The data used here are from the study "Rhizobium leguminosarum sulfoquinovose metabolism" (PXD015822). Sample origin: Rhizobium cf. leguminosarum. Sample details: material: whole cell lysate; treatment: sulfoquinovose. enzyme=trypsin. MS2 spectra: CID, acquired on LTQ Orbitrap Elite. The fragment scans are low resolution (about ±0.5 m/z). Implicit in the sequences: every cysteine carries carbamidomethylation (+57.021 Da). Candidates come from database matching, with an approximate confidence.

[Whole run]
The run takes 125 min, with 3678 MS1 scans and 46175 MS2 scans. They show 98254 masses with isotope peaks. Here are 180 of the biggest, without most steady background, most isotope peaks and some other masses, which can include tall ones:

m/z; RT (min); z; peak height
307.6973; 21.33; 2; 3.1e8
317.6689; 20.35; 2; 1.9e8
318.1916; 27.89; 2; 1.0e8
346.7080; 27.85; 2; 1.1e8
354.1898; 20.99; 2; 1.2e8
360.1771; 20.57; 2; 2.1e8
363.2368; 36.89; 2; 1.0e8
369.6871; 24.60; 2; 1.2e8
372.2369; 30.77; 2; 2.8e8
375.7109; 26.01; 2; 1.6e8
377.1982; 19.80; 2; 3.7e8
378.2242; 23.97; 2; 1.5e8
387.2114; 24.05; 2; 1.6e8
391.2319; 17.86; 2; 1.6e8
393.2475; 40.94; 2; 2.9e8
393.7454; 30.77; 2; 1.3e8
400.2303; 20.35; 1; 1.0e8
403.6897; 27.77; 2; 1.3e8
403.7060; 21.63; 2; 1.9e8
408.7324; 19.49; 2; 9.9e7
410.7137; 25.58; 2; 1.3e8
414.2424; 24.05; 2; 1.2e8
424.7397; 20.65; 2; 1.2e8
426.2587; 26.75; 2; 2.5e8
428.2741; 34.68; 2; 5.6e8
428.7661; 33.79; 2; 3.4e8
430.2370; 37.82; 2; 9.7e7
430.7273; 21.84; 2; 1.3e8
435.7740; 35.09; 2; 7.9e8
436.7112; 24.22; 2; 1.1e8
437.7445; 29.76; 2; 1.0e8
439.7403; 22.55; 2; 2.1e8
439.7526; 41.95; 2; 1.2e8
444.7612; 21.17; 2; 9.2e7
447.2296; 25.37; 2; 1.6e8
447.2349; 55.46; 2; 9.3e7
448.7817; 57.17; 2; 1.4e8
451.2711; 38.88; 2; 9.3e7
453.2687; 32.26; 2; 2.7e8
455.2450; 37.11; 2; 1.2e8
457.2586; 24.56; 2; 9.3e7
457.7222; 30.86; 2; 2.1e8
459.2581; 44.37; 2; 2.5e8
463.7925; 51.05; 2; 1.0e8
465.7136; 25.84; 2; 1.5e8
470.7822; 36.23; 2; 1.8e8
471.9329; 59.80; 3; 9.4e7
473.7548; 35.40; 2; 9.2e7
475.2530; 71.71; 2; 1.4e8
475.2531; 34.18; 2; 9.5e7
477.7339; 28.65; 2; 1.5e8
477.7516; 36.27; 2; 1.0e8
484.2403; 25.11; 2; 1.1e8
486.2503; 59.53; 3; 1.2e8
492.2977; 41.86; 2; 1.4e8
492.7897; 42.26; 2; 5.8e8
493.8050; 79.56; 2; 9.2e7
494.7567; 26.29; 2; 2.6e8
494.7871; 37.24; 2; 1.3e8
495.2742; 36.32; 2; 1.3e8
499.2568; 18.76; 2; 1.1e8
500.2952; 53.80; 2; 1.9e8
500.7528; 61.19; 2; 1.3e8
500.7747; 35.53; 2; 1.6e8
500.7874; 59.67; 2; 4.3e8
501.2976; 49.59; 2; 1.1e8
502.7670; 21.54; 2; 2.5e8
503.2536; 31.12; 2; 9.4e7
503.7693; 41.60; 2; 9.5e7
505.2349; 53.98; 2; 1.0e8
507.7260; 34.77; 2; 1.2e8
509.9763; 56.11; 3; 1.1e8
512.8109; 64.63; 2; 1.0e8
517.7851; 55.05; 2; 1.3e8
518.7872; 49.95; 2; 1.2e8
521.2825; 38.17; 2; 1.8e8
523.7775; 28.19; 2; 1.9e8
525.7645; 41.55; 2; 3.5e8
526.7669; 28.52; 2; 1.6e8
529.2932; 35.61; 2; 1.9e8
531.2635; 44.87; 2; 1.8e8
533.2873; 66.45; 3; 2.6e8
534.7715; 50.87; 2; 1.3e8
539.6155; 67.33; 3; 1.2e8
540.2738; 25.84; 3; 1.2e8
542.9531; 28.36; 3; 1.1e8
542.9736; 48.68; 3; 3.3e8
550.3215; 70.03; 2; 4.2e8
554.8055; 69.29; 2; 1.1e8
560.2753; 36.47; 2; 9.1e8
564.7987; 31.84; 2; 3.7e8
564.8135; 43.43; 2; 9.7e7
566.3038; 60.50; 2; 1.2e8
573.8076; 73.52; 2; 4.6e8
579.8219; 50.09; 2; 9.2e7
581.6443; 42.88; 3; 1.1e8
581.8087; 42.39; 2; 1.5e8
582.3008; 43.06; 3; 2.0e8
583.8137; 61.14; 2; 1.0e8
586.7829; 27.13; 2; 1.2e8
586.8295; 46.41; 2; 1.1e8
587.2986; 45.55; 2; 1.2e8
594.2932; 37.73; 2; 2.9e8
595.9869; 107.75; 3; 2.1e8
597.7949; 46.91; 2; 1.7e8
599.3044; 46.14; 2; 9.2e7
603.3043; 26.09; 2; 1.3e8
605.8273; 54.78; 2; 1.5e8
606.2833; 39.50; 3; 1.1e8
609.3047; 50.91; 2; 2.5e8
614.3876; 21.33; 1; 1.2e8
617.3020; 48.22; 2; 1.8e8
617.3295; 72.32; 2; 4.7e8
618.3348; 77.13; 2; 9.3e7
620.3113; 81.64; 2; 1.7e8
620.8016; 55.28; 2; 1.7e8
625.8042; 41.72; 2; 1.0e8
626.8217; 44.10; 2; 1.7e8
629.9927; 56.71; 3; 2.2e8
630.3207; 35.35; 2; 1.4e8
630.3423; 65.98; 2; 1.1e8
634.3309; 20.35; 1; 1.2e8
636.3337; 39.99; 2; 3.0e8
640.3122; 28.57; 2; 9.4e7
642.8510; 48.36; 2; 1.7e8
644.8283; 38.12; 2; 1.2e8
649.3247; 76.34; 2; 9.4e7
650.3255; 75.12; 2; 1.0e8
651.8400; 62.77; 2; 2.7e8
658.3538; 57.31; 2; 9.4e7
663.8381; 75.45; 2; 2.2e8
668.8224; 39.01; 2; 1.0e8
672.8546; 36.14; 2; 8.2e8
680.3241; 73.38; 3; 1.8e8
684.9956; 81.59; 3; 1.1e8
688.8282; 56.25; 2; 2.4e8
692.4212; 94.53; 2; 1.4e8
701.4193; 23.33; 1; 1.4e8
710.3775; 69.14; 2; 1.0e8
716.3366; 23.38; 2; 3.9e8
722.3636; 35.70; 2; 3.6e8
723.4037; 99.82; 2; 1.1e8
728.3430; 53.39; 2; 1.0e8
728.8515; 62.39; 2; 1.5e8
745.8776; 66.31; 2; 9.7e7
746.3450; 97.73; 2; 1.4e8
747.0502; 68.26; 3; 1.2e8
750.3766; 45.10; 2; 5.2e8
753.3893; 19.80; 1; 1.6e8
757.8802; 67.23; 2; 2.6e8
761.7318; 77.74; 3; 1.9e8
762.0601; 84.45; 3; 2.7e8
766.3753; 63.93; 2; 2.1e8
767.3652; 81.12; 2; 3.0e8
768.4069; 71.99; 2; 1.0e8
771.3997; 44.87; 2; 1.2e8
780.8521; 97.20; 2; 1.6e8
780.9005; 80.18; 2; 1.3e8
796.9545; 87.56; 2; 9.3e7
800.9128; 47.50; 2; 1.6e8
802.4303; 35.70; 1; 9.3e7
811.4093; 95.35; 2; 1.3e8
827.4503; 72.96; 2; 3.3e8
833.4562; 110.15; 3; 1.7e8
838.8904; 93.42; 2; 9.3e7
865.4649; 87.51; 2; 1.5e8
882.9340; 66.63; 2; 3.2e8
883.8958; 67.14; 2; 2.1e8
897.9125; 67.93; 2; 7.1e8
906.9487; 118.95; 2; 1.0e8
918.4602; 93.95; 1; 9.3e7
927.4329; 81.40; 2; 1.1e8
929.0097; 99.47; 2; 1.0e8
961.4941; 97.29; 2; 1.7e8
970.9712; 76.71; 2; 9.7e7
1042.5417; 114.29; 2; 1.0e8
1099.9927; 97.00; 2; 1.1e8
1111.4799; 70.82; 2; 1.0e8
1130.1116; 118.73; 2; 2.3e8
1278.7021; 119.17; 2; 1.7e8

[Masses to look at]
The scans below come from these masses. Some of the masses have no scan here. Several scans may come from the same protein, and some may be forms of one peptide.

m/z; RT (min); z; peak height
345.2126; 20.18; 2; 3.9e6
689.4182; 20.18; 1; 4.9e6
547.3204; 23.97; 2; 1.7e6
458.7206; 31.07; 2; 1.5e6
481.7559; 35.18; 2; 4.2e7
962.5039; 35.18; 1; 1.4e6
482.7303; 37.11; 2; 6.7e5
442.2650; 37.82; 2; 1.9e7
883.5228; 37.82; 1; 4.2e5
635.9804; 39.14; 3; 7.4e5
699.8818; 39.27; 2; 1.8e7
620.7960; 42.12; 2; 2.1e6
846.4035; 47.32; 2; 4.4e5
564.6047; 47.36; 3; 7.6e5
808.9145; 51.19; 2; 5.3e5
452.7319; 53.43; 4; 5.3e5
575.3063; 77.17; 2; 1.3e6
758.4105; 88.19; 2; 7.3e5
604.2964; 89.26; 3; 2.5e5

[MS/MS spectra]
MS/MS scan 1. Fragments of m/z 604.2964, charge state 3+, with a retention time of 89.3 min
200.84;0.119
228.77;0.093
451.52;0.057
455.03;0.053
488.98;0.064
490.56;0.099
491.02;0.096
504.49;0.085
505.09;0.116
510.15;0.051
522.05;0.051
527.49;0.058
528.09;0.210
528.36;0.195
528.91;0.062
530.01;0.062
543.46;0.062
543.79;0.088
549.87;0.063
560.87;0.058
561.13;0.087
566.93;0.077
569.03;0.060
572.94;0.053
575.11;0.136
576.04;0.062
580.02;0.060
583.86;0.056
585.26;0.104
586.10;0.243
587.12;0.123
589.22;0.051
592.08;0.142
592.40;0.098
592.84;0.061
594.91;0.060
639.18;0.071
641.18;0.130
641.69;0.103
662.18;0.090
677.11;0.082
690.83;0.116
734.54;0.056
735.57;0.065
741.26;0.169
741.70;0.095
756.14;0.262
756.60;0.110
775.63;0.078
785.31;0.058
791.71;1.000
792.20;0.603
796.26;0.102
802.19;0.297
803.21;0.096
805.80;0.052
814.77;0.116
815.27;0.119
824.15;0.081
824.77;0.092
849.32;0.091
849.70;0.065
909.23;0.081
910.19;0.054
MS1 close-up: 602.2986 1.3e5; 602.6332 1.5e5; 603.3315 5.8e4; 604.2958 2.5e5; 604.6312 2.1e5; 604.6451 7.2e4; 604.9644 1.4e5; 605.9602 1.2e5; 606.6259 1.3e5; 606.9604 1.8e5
Proposed sequence: no peptide assigned

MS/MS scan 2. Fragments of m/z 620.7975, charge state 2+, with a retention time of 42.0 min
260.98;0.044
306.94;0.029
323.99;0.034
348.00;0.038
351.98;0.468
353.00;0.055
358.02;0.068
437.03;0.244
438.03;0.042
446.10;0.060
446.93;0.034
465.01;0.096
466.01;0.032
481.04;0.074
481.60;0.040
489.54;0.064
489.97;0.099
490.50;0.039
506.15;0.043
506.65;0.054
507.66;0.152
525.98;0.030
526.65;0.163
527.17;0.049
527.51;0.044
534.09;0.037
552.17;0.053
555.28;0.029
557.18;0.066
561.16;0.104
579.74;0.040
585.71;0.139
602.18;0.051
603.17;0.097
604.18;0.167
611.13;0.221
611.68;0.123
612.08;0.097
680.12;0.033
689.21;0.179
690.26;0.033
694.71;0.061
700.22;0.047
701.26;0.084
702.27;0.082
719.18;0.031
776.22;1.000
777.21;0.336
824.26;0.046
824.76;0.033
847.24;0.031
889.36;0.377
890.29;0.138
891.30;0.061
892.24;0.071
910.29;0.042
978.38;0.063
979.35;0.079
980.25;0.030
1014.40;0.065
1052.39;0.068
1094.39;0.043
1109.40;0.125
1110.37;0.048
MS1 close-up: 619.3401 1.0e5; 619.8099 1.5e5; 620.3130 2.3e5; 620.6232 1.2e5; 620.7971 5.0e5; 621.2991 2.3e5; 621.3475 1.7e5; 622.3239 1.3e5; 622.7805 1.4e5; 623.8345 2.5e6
Proposed sequence: MGYISQDDLAK
Posterior probability: 99%
Other contenders: n/a
Source protein: Glucose-1-phosphate thymidylyltransferase (A4U53_10315, A0A179B9V6, Rhizobium leguminosarum)
Fragment annotation: a3+ 323.99 | b3+ 351.98 | b3+ M+1 353.00 | a4+ 437.03 | y4+ 446.10 | b4+ 465.01 | b4+ M+1 466.01 | y9++ 526.65 | b5-H2O+ 534.09 | b5+ 552.17 | y10++ 555.28 | y5+ 561.16 | precursor-H2O++ 611.68 | b6+ 680.12 | y6+ 689.21 | y6+ M+1 690.26 | y7+ 776.22 | y7+ M+1 777.21 | y8+ 889.36 | y8+ M+1 890.29 | b8-H2O+ 892.24 | b8+ 910.29 | y9+ 1052.39 | b10+ 1094.39 | y10+ 1109.40 | y10+ M+1 1110.37

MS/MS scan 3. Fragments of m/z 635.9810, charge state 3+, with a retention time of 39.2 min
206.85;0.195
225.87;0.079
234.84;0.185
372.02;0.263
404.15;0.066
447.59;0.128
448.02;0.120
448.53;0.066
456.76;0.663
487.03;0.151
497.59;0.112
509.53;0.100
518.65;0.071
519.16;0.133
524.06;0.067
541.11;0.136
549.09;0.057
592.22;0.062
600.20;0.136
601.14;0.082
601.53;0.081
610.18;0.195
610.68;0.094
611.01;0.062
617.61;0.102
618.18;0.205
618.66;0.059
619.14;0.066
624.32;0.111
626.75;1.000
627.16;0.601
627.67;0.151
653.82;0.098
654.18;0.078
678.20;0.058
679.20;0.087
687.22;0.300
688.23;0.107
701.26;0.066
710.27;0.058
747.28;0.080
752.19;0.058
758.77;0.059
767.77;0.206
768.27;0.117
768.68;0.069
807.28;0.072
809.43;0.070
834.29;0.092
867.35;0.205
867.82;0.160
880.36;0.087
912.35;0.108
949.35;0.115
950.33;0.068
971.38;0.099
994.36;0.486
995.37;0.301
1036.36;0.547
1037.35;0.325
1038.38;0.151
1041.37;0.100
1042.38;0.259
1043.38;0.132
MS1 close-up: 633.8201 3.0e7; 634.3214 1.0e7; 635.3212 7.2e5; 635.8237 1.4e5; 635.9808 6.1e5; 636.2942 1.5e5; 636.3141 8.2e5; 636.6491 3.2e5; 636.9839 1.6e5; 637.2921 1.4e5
Proposed sequence: not identified

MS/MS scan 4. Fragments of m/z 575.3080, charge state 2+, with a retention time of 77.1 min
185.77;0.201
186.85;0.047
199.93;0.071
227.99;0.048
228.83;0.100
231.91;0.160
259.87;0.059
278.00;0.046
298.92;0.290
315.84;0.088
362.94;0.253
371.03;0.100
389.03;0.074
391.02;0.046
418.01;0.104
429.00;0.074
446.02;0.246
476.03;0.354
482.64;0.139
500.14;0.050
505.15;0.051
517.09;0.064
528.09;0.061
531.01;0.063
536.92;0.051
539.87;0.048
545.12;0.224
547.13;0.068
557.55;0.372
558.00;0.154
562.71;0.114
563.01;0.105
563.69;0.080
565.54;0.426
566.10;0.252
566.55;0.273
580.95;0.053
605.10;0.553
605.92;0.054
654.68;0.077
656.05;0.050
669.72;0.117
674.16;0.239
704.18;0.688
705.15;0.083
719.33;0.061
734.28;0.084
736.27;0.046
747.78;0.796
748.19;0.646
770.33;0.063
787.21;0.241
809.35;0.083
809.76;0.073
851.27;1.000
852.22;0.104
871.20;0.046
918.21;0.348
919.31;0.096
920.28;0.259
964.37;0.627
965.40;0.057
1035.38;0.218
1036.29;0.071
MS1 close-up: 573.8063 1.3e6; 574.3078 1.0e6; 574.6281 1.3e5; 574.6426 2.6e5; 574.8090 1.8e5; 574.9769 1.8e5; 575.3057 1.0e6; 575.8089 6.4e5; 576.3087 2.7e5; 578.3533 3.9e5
Proposed sequence: GQLFVELMGR
Posterior probability: 99%
Other contenders: n/a
Source protein: Glucose-1-phosphate thymidylyltransferase (A4U53_10315, A0A179B9V6, Rhizobium leguminosarum)
Fragment annotation: b2+ 185.77 | y2+ 231.91 | b3+ 298.92 | y3+ 362.94 | a4+ 418.01 | b4-NH3+ 429.00 | b4+ 446.02 | y4+ 476.03 | y8++ 482.64 | a5+ 517.09 | b5-NH3+ 528.09 | b5+ 545.12 | precursor-H2O++ 566.10 | y5+ 605.10 | y5+ M+1 605.92 | b6-H2O+ 656.05 | b6+ 674.16 | y6+ 704.18 | y6+ M+1 705.15 | b7-NH3+ 770.33 | b7+ 787.21 | y7+ 851.27 | y7+ M+1 852.22 | b8+ 918.21 | b8+ M+1 919.31 | y8+ 964.37 | y8+ M+1 965.40

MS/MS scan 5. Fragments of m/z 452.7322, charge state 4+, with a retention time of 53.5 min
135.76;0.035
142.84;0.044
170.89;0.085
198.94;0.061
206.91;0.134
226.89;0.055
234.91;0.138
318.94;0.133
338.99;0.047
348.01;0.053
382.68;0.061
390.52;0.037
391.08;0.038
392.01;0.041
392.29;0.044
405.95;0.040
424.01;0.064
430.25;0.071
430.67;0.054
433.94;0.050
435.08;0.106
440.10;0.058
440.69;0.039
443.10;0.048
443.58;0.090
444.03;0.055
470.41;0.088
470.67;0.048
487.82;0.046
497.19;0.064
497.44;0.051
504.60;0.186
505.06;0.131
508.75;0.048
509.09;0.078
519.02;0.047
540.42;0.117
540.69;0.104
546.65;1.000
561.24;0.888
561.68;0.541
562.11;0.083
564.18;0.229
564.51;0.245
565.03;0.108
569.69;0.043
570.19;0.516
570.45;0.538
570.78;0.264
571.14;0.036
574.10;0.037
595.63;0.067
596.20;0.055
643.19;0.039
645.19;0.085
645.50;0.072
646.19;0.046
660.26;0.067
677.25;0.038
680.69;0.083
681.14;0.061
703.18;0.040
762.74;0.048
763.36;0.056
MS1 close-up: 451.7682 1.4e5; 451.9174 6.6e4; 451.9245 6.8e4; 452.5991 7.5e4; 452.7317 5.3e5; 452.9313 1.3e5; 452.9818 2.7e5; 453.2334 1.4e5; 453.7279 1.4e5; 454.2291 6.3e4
Proposed sequence: VAIDAAHVHLFDAESGR
Posterior probability: 95%
Other contenders: n/a
Source protein: Sugar ABC transporter ATP-binding protein (A4U53_16205, A0A179BW71, Rhizobium leguminosarum)
Fragment annotation: b2+ 170.89 | y3+ 318.94 | b10-H2O++ 505.06 | y5+ 519.02 | y15+++ 546.65 | y16+++ 570.45 | b12++ 645.19 | b13++ 680.69 | y14++ 762.74

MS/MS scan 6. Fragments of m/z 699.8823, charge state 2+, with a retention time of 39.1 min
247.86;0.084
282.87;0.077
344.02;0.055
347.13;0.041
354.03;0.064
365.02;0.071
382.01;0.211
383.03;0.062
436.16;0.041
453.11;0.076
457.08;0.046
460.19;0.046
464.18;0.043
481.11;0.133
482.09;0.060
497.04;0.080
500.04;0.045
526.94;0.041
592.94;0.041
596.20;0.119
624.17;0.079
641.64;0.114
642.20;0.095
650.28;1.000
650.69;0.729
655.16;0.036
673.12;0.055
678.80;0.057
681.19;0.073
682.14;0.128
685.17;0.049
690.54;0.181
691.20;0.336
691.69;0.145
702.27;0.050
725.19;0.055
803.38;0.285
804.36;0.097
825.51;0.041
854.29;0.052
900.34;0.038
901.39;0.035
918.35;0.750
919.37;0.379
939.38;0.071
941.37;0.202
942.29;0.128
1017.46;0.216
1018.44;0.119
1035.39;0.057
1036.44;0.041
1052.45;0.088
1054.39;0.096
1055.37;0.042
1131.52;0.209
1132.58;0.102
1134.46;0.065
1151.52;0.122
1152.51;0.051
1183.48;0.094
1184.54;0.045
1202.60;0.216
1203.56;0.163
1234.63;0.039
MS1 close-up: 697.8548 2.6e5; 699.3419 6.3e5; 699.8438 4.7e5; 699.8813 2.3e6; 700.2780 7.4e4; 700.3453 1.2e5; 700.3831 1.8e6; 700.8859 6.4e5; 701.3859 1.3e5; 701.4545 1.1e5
Proposed sequence: VPANVDTGANLVTK
Posterior probability: 99%
Other contenders: n/a
Source protein: ABC transporter substrate-binding protein (HLI17_32305, A0A7Y2W8X4, Rhizobium laguerreae)
Fragment annotation: y3+ 347.13 | a4+ 354.03 | b4-NH3+ 365.02 | b4+ 382.01 | b4+ M+1 383.03 | a5+ 453.11 | y4+ 460.19 | b5-NH3+ 464.18 | b5+ 481.11 | b6+ 596.20 | y13++ 650.28 | precursor-H2O++ 691.20 | y7+ 702.27 | y8+ 803.38 | y8+ M+1 804.36 | y9-H2O+ 900.34 | y9+ 918.35 | y9+ M+1 919.37 | b10+ 939.38 | y10+ 1017.46 | y10+ M+1 1018.44 | b11-NH3+ 1035.39 | b11-NH3+ M+1 1036.44 | b11+ 1052.45 | y11+ 1131.52 | y11+ M+1 1132.58 | b12-NH3+ 1134.46 | b12+ 1151.52 | b12+ M+1 1152.51 | y12+ 1202.60 | y12+ M+1 1203.56 | b13-H2O+ 1234.63

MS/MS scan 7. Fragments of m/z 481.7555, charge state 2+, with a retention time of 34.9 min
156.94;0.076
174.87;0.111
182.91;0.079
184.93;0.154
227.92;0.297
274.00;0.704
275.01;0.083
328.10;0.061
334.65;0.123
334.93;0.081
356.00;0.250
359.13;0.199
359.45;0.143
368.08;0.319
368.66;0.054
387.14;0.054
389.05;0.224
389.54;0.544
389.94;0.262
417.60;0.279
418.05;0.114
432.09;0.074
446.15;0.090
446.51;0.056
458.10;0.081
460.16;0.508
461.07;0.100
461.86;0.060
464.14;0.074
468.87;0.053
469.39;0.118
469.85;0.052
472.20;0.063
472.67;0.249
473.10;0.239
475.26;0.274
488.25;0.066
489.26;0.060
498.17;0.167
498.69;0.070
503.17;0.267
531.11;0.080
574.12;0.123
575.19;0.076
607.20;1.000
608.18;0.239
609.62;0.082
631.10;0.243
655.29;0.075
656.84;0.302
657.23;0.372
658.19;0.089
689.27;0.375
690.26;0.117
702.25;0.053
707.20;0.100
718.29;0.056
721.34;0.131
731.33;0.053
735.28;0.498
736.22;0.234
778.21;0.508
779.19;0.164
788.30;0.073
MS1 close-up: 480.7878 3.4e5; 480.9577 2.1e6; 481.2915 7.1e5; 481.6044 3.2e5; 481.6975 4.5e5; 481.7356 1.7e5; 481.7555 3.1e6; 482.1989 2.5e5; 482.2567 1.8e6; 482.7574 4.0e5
Proposed sequence: AGVQFADVR
Posterior probability: 99%
Other contenders: n/a
Source protein: Sugar ABC transporter ATP-binding protein (A4U53_16205, A0A179BW71, Rhizobium leguminosarum)
Fragment annotation: y1-H2O+ 156.94 | y1+ 174.87 | b3+ 227.92 | y2+ 274.00 | a4+ 328.10 | b4+ 356.00 | y6++ 368.08 | y3+ 389.05 | y7++ 417.60 | y8++ 446.15 | y4+ 460.16 | y4+ M+1 461.07 | precursor-H2O++ 472.67 | b5+ 503.17 | b6+ 574.12 | y5+ 607.20 | y5+ M+1 608.18 | b7+ 689.27 | b7+ M+1 690.26 | y6-NH3+ 718.29 | y6+ 735.28 | y6+ M+1 736.22 | b8+ 788.30

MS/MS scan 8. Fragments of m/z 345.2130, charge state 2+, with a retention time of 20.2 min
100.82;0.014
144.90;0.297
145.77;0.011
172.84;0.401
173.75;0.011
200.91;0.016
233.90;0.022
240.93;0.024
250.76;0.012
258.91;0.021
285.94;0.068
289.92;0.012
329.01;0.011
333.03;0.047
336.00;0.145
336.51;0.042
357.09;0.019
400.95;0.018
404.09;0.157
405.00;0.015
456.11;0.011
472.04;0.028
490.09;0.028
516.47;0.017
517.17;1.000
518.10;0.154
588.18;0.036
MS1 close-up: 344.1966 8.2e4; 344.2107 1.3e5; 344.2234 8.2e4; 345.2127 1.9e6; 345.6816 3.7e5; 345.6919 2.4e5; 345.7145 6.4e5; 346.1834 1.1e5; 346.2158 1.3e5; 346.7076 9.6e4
Proposed sequence: TALAVSK
Posterior probability: 99%
Other contenders: n/a
Source protein: ABC transporter substrate-binding protein (HLI17_32305, A0A7Y2W8X4, Rhizobium laguerreae)
Fragment annotation: a2+ 144.90 | b2+ 172.84 | y2+ 233.90 | y5++ 258.91 | b3+ 285.94 | y3+ 333.03 | precursor-H2O++ 336.00 | b4+ 357.09 | y4+ 404.09 | y4+ M+1 405.00 | b5+ 456.11 | y5+ 517.17 | y5+ M+1 518.10 | y6+ 588.18

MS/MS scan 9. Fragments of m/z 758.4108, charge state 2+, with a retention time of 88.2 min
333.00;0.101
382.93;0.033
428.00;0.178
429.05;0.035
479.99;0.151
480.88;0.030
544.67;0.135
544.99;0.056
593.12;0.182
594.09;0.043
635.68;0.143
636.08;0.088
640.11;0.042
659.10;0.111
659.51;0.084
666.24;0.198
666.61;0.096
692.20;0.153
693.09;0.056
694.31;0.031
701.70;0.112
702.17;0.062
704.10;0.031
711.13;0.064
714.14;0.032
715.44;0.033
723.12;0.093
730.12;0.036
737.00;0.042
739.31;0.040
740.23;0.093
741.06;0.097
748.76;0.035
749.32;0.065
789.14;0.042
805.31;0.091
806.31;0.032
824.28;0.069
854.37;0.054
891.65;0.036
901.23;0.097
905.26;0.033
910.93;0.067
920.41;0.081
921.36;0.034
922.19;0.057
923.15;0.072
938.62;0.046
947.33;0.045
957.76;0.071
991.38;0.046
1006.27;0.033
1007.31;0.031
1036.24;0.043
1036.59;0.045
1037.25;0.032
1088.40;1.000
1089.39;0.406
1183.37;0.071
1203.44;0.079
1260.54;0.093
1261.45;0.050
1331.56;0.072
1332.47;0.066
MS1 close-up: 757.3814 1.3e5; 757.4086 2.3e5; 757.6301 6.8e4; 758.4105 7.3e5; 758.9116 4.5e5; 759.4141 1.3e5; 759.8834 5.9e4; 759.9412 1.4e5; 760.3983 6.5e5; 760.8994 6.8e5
Proposed sequence: IAAGDPADLVLFSAR
Posterior probability: 99%
Other contenders: n/a
Source protein: Cytosine deaminase (A4A59_13515, A0A154IPK8, Rhizobium leguminosarum)
Fragment annotation: y3+ 333.00 | b5+ 428.00 | b5+ M+1 429.05 | y4+ 479.99 | y4+ M+1 480.88 | y10++ 544.67 | y5+ 593.12 | y5+ M+1 594.09 | y13++ 666.24 | y6+ 692.20 | y14++ 701.70 | b8+ 711.13 | precursor-H2O++ 749.32 | y7+ 805.31 | b9+ 824.28 | b10-H2O+ 905.26 | y8+ 920.41 | y8+ M+1 921.36 | b10+ 923.15 | y9+ 991.38 | b11+ 1036.24 | y10+ 1088.40 | y10+ M+1 1089.39 | b12+ 1183.37 | y11+ 1203.44 | y12+ 1260.54 | y12+ M+1 1261.45 | y13+ 1331.56 | y13+ M+1 1332.47

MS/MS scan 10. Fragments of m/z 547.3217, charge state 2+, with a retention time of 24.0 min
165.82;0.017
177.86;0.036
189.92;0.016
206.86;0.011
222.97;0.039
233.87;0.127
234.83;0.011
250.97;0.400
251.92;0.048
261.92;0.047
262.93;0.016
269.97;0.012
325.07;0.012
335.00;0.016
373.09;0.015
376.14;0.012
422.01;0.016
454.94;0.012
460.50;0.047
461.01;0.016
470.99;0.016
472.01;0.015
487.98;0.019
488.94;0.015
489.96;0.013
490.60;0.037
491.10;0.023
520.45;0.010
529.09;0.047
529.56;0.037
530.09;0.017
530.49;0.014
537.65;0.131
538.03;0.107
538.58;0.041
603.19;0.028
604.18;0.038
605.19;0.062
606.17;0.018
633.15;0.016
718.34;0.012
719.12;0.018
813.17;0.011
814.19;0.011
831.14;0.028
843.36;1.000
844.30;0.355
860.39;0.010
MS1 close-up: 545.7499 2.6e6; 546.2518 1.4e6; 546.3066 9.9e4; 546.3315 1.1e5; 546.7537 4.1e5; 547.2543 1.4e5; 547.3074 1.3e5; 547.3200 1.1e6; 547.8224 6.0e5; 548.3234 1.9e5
Proposed sequence: LHPITQAVSK
Posterior probability: 75%
Other contenders: n/a
Source protein: Glucose-1-phosphate thymidylyltransferase (A4U53_10315, A0A179B9V6, Rhizobium leguminosarum), if the peptide is right
Fragment annotation: a2+ 222.97 | y2+ 233.87 | b2+ 250.97 | y9++ 490.60 | precursor-H2O++ 538.03 | y8+ 843.36 | y8+ M+1 844.30

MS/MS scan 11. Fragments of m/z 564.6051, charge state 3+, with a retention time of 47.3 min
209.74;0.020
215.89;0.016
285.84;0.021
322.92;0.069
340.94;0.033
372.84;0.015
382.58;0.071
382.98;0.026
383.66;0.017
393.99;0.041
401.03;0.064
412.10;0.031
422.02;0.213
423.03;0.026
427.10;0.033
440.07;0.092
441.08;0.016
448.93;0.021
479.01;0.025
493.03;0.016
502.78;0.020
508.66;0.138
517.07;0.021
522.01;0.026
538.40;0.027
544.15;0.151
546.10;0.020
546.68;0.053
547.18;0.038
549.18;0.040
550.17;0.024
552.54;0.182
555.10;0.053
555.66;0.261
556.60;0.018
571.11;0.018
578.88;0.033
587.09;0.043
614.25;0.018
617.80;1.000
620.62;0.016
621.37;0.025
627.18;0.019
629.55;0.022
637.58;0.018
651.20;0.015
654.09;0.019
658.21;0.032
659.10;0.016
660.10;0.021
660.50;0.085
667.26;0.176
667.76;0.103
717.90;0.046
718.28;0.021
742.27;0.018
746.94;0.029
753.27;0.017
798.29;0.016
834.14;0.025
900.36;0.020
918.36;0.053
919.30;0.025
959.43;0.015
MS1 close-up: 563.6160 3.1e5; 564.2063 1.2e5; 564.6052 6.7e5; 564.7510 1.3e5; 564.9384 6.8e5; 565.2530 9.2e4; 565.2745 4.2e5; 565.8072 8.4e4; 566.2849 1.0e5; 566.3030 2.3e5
Proposed sequence: EGATVFAYHVTDPER
Posterior probability: 99%
Other contenders: n/a
Source protein: Glucose-1-phosphate thymidylyltransferase (A4U53_10315, A0A179B9V6, Rhizobium leguminosarum)
Fragment annotation: b5-H2O+ 440.07 | b5-H2O+ M+1 441.08 | y8++ 508.66 | b10++ 538.40 | y9++ 544.15 | y10++ 617.80 | y11++ 667.26 | y12++ 717.90

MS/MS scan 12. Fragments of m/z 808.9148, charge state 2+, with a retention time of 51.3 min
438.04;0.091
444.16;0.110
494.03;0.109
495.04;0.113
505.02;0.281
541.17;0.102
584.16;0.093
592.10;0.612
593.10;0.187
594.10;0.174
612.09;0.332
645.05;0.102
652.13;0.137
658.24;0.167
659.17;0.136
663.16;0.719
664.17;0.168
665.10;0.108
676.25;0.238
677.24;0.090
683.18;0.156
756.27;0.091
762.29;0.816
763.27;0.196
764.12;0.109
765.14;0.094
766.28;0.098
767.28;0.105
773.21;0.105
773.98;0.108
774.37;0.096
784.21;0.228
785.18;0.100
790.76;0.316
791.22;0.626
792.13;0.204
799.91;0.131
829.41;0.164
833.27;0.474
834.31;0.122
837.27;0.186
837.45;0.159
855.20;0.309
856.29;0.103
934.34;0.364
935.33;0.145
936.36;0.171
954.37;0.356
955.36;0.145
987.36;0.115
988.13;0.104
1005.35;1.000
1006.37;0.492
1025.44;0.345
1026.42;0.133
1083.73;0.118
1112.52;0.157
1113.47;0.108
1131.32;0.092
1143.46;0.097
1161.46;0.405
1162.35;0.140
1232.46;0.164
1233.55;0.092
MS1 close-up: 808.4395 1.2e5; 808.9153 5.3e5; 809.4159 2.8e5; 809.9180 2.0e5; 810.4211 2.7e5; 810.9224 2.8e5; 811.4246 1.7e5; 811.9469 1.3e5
Proposed sequence: ELAAAGVATAVASDNTR
Posterior probability: 99%
Other contenders: n/a
Source protein: Cytosine deaminase (A4A59_13515, A0A154IPK8, Rhizobium leguminosarum)
Fragment annotation: b5-H2O+ 438.04 | b6-H2O+ 495.04 | y4+ 505.02 | a7+ 584.16 | y5+ 592.10 | y5+ M+1 593.10 | b7+ 612.09 | y6+ 663.16 | y6+ M+1 664.17 | b8+ 683.18 | y7+ 762.29 | y7+ M+1 763.27 | b9-H2O+ 766.28 | b9+ 784.21 | b9+ M+1 785.18 | precursor-H2O++ 799.91 | y8+ 833.27 | y8+ M+1 834.31 | b10-H2O+ 837.27 | b10+ 855.20 | b10+ M+1 856.29 | y9+ 934.34 | y9+ M+1 935.33 | b11-H2O+ 936.36 | b11+ 954.37 | b11+ M+1 955.36 | y10-H2O+ 987.36 | y10+ 1005.35 | y10+ M+1 1006.37 | b12+ 1025.44 | b12+ M+1 1026.42 | b13+ 1112.52 | b13+ M+1 1113.47 | y12-H2O+ 1143.46 | y12+ 1161.46 | y12+ M+1 1162.35 | y13+ 1232.46 | y13+ M+1 1233.55

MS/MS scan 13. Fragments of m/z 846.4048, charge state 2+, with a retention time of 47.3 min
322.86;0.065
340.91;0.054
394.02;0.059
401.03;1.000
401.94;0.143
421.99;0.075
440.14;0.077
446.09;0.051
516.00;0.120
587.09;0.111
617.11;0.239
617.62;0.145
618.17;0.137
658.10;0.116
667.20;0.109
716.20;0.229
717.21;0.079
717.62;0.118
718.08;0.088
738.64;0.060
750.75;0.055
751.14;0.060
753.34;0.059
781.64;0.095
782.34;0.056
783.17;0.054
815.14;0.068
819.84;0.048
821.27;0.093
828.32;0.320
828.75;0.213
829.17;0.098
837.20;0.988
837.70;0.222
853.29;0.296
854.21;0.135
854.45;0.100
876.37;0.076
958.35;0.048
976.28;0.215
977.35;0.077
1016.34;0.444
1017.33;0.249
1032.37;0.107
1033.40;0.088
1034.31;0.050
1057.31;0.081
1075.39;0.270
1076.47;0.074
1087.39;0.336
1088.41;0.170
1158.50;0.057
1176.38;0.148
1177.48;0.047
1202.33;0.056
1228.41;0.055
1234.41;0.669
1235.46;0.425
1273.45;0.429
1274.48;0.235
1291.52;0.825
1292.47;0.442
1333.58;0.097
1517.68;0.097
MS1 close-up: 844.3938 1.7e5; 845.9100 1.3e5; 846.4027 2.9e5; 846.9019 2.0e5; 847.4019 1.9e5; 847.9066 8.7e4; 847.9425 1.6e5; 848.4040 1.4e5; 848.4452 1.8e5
The same neutral mass as scan 11, at another charge and at about the same time. The peaks in common include that scan's y10++, y11++ and y12++.
Proposed sequence: EGATVFAYHVTDPER
Posterior probability: 99%
Other contenders: n/a
Source protein: Glucose-1-phosphate thymidylyltransferase (A4U53_10315, A0A179B9V6, Rhizobium leguminosarum)
Fragment annotation: b4-H2O+ 340.91 | y3+ 401.03 | y3+ M+1 401.94 | b5-H2O+ 440.14 | y4+ 516.00 | b6-H2O+ 587.09 | y5+ 617.11 | y10++ 617.62 | b7-H2O+ or y11-H2O++ 658.10 | y11++ 667.20 | y6+ 716.20 | y6+ M+1 717.21 | y12++ 717.62 | y13++ 753.34 | b8-H2O+ 821.27 | precursor-H2O++ 837.20 | y7+ 853.29 | y7+ M+1 854.21 | b9-H2O+ 958.35 | b9+ 976.28 | b9+ M+1 977.35 | y8+ 1016.34 | y8+ M+1 1017.33 | b10-H2O+ 1057.31 | b10+ 1075.39 | b10+ M+1 1076.47 | y9+ 1087.39 | y9+ M+1 1088.41 | b11-H2O+ 1158.50 | b11+ 1176.38 | b11+ M+1 1177.48 | y10+ 1234.41 | y10+ M+1 1235.46 | b12-H2O+ 1273.45 | b12-H2O+ M+1 1274.48 | b12+ 1291.52 | b12+ M+1 1292.47 | y11+ 1333.58 | b14+ 1517.68

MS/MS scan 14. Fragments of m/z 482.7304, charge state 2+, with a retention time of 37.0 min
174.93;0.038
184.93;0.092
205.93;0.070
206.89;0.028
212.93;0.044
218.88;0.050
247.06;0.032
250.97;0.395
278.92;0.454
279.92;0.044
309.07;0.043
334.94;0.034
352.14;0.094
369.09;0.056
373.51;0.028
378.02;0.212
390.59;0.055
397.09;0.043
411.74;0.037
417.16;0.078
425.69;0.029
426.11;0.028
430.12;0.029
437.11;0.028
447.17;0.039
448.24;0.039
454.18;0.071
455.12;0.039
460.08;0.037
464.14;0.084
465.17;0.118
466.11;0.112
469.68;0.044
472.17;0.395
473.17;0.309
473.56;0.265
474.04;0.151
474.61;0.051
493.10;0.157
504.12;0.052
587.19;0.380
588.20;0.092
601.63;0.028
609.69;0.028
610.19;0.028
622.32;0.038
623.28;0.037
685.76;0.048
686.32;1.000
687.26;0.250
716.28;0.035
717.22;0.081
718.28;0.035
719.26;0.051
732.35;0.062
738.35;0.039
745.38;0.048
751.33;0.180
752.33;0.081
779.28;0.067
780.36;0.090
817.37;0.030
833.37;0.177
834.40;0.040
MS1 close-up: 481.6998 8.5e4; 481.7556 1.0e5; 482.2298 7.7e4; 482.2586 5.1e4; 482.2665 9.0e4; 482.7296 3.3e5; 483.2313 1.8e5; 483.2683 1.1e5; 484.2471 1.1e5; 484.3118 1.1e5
Proposed sequence: MFVDPEAR
Posterior probability: 95%
Other contenders: n/a
Source protein: GNAT family N-acetyltransferase (GUK36_05490, A0A6P0DAU9, Rhizobium leguminosarum)
Fragment annotation: a2+ 250.97 | b2+ 278.92 | b3+ 378.02 | y7++ 417.16 | y4-H2O+ 454.18 | a4+ 465.17 | y4+ 472.17 | precursor-H2O++ 473.56 | b4+ 493.10 | y5+ 587.19 | y5+ M+1 588.20 | y6+ 686.32 | y6+ M+1 687.26 | b6+ 719.26 | y7+ 833.37 | y7+ M+1 834.40

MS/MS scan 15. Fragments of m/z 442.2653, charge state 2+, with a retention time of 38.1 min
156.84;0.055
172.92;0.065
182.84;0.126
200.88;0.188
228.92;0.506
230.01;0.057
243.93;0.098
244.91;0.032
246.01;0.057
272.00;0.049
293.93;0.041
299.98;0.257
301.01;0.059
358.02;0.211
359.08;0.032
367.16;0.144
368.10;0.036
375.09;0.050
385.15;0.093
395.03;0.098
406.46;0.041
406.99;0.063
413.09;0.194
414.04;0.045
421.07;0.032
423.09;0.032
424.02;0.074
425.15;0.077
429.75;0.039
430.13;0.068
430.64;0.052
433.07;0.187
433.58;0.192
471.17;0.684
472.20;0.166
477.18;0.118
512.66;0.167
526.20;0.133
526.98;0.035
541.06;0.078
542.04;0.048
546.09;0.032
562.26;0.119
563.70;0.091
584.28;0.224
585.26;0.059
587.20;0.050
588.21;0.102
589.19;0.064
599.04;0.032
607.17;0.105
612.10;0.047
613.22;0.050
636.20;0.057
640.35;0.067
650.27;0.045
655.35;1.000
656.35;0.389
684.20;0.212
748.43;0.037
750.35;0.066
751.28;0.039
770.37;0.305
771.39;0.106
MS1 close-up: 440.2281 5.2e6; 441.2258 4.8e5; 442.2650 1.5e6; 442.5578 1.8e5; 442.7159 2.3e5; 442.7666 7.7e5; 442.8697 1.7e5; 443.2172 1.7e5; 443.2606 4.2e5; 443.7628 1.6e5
Proposed sequence: IDALLNPK
Posterior probability: 99%
Other contenders: n/a
Source protein: ABC transporter substrate-binding protein (HLI17_32305, A0A7Y2W8X4, Rhizobium laguerreae)
Fragment annotation: a2+ 200.88 | b2+ 228.92 | y2+ 243.93 | a3+ 272.00 | b3+ 299.98 | y3+ 358.02 | y3+ M+1 359.08 | b4-H2O+ 395.03 | b4+ 413.09 | b4+ M+1 414.04 | precursor-H2O++ 433.07 | y4+ 471.17 | y4+ M+1 472.20 | b5+ 526.20 | y5+ 584.28 | y5+ M+1 585.26 | b6+ 640.35 | y6+ 655.35 | y6+ M+1 656.35 | y7+ 770.37 | y7+ M+1 771.39

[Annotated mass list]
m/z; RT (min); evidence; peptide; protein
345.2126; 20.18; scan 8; TALAVSK; ABC transporter substrate-binding protein (A0A7Y2W8X4)
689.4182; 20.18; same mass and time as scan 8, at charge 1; TALAVSK; ABC transporter substrate-binding protein (A0A7Y2W8X4)
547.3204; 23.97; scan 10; LHPITQAVSK (uncertain); Glucose-1-phosphate thymidylyltransferase (A0A179B9V6), if the peptide is right
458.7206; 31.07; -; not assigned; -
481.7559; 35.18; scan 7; AGVQFADVR; Sugar ABC transporter ATP-binding protein (A0A179BW71)
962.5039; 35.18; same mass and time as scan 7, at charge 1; AGVQFADVR; Sugar ABC transporter ATP-binding protein (A0A179BW71)
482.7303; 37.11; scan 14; MFVDPEAR; GNAT family N-acetyltransferase (A0A6P0DAU9)
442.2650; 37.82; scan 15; IDALLNPK; ABC transporter substrate-binding protein (A0A7Y2W8X4)
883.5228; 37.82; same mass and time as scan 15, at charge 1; IDALLNPK; ABC transporter substrate-binding protein (A0A7Y2W8X4)
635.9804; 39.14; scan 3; not assigned; -
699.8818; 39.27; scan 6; VPANVDTGANLVTK; ABC transporter substrate-binding protein (A0A7Y2W8X4)
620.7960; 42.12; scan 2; MGYISQDDLAK; Glucose-1-phosphate thymidylyltransferase (A0A179B9V6)
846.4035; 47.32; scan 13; EGATVFAYHVTDPER; Glucose-1-phosphate thymidylyltransferase (A0A179B9V6)
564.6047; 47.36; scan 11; EGATVFAYHVTDPER; Glucose-1-phosphate thymidylyltransferase (A0A179B9V6)
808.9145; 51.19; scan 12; ELAAAGVATAVASDNTR; Cytosine deaminase (A0A154IPK8)
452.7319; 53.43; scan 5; VAIDAAHVHLFDAESGR; Sugar ABC transporter ATP-binding protein (A0A179BW71)
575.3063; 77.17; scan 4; GQLFVELMGR; Glucose-1-phosphate thymidylyltransferase (A0A179B9V6)
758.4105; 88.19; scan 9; IAAGDPADLVLFSAR; Cytosine deaminase (A0A154IPK8)
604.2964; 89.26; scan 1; not assigned; -

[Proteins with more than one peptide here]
- Scans 2, 4, 11 and 13: 3 peptides of Glucose-1-phosphate thymidylyltransferase (A4U53_10315, A0A179B9V6, Rhizobium leguminosarum). These scans cover residues 128-142, 208-217 and 258-268 of its 289 residues. Scan 10 may belong here too.
- Scans 5 and 7: 2 peptides of Sugar ABC transporter ATP-binding protein (A4U53_16205, A0A179BW71, Rhizobium leguminosarum). These scans cover residues 2-10 and 335-351 of its 355 residues.
- Scans 6, 8 and 15: 3 peptides of ABC transporter substrate-binding protein (HLI17_32305, A0A7Y2W8X4, Rhizobium laguerreae). These scans cover residues 289-295, 299-312 and 320-327 of its 329 residues.
- Scans 9 and 12: 2 peptides of Cytosine deaminase (A4A59_13515, A0A154IPK8, Rhizobium leguminosarum). These scans cover residues 318-334 and 385-399 of its 437 residues.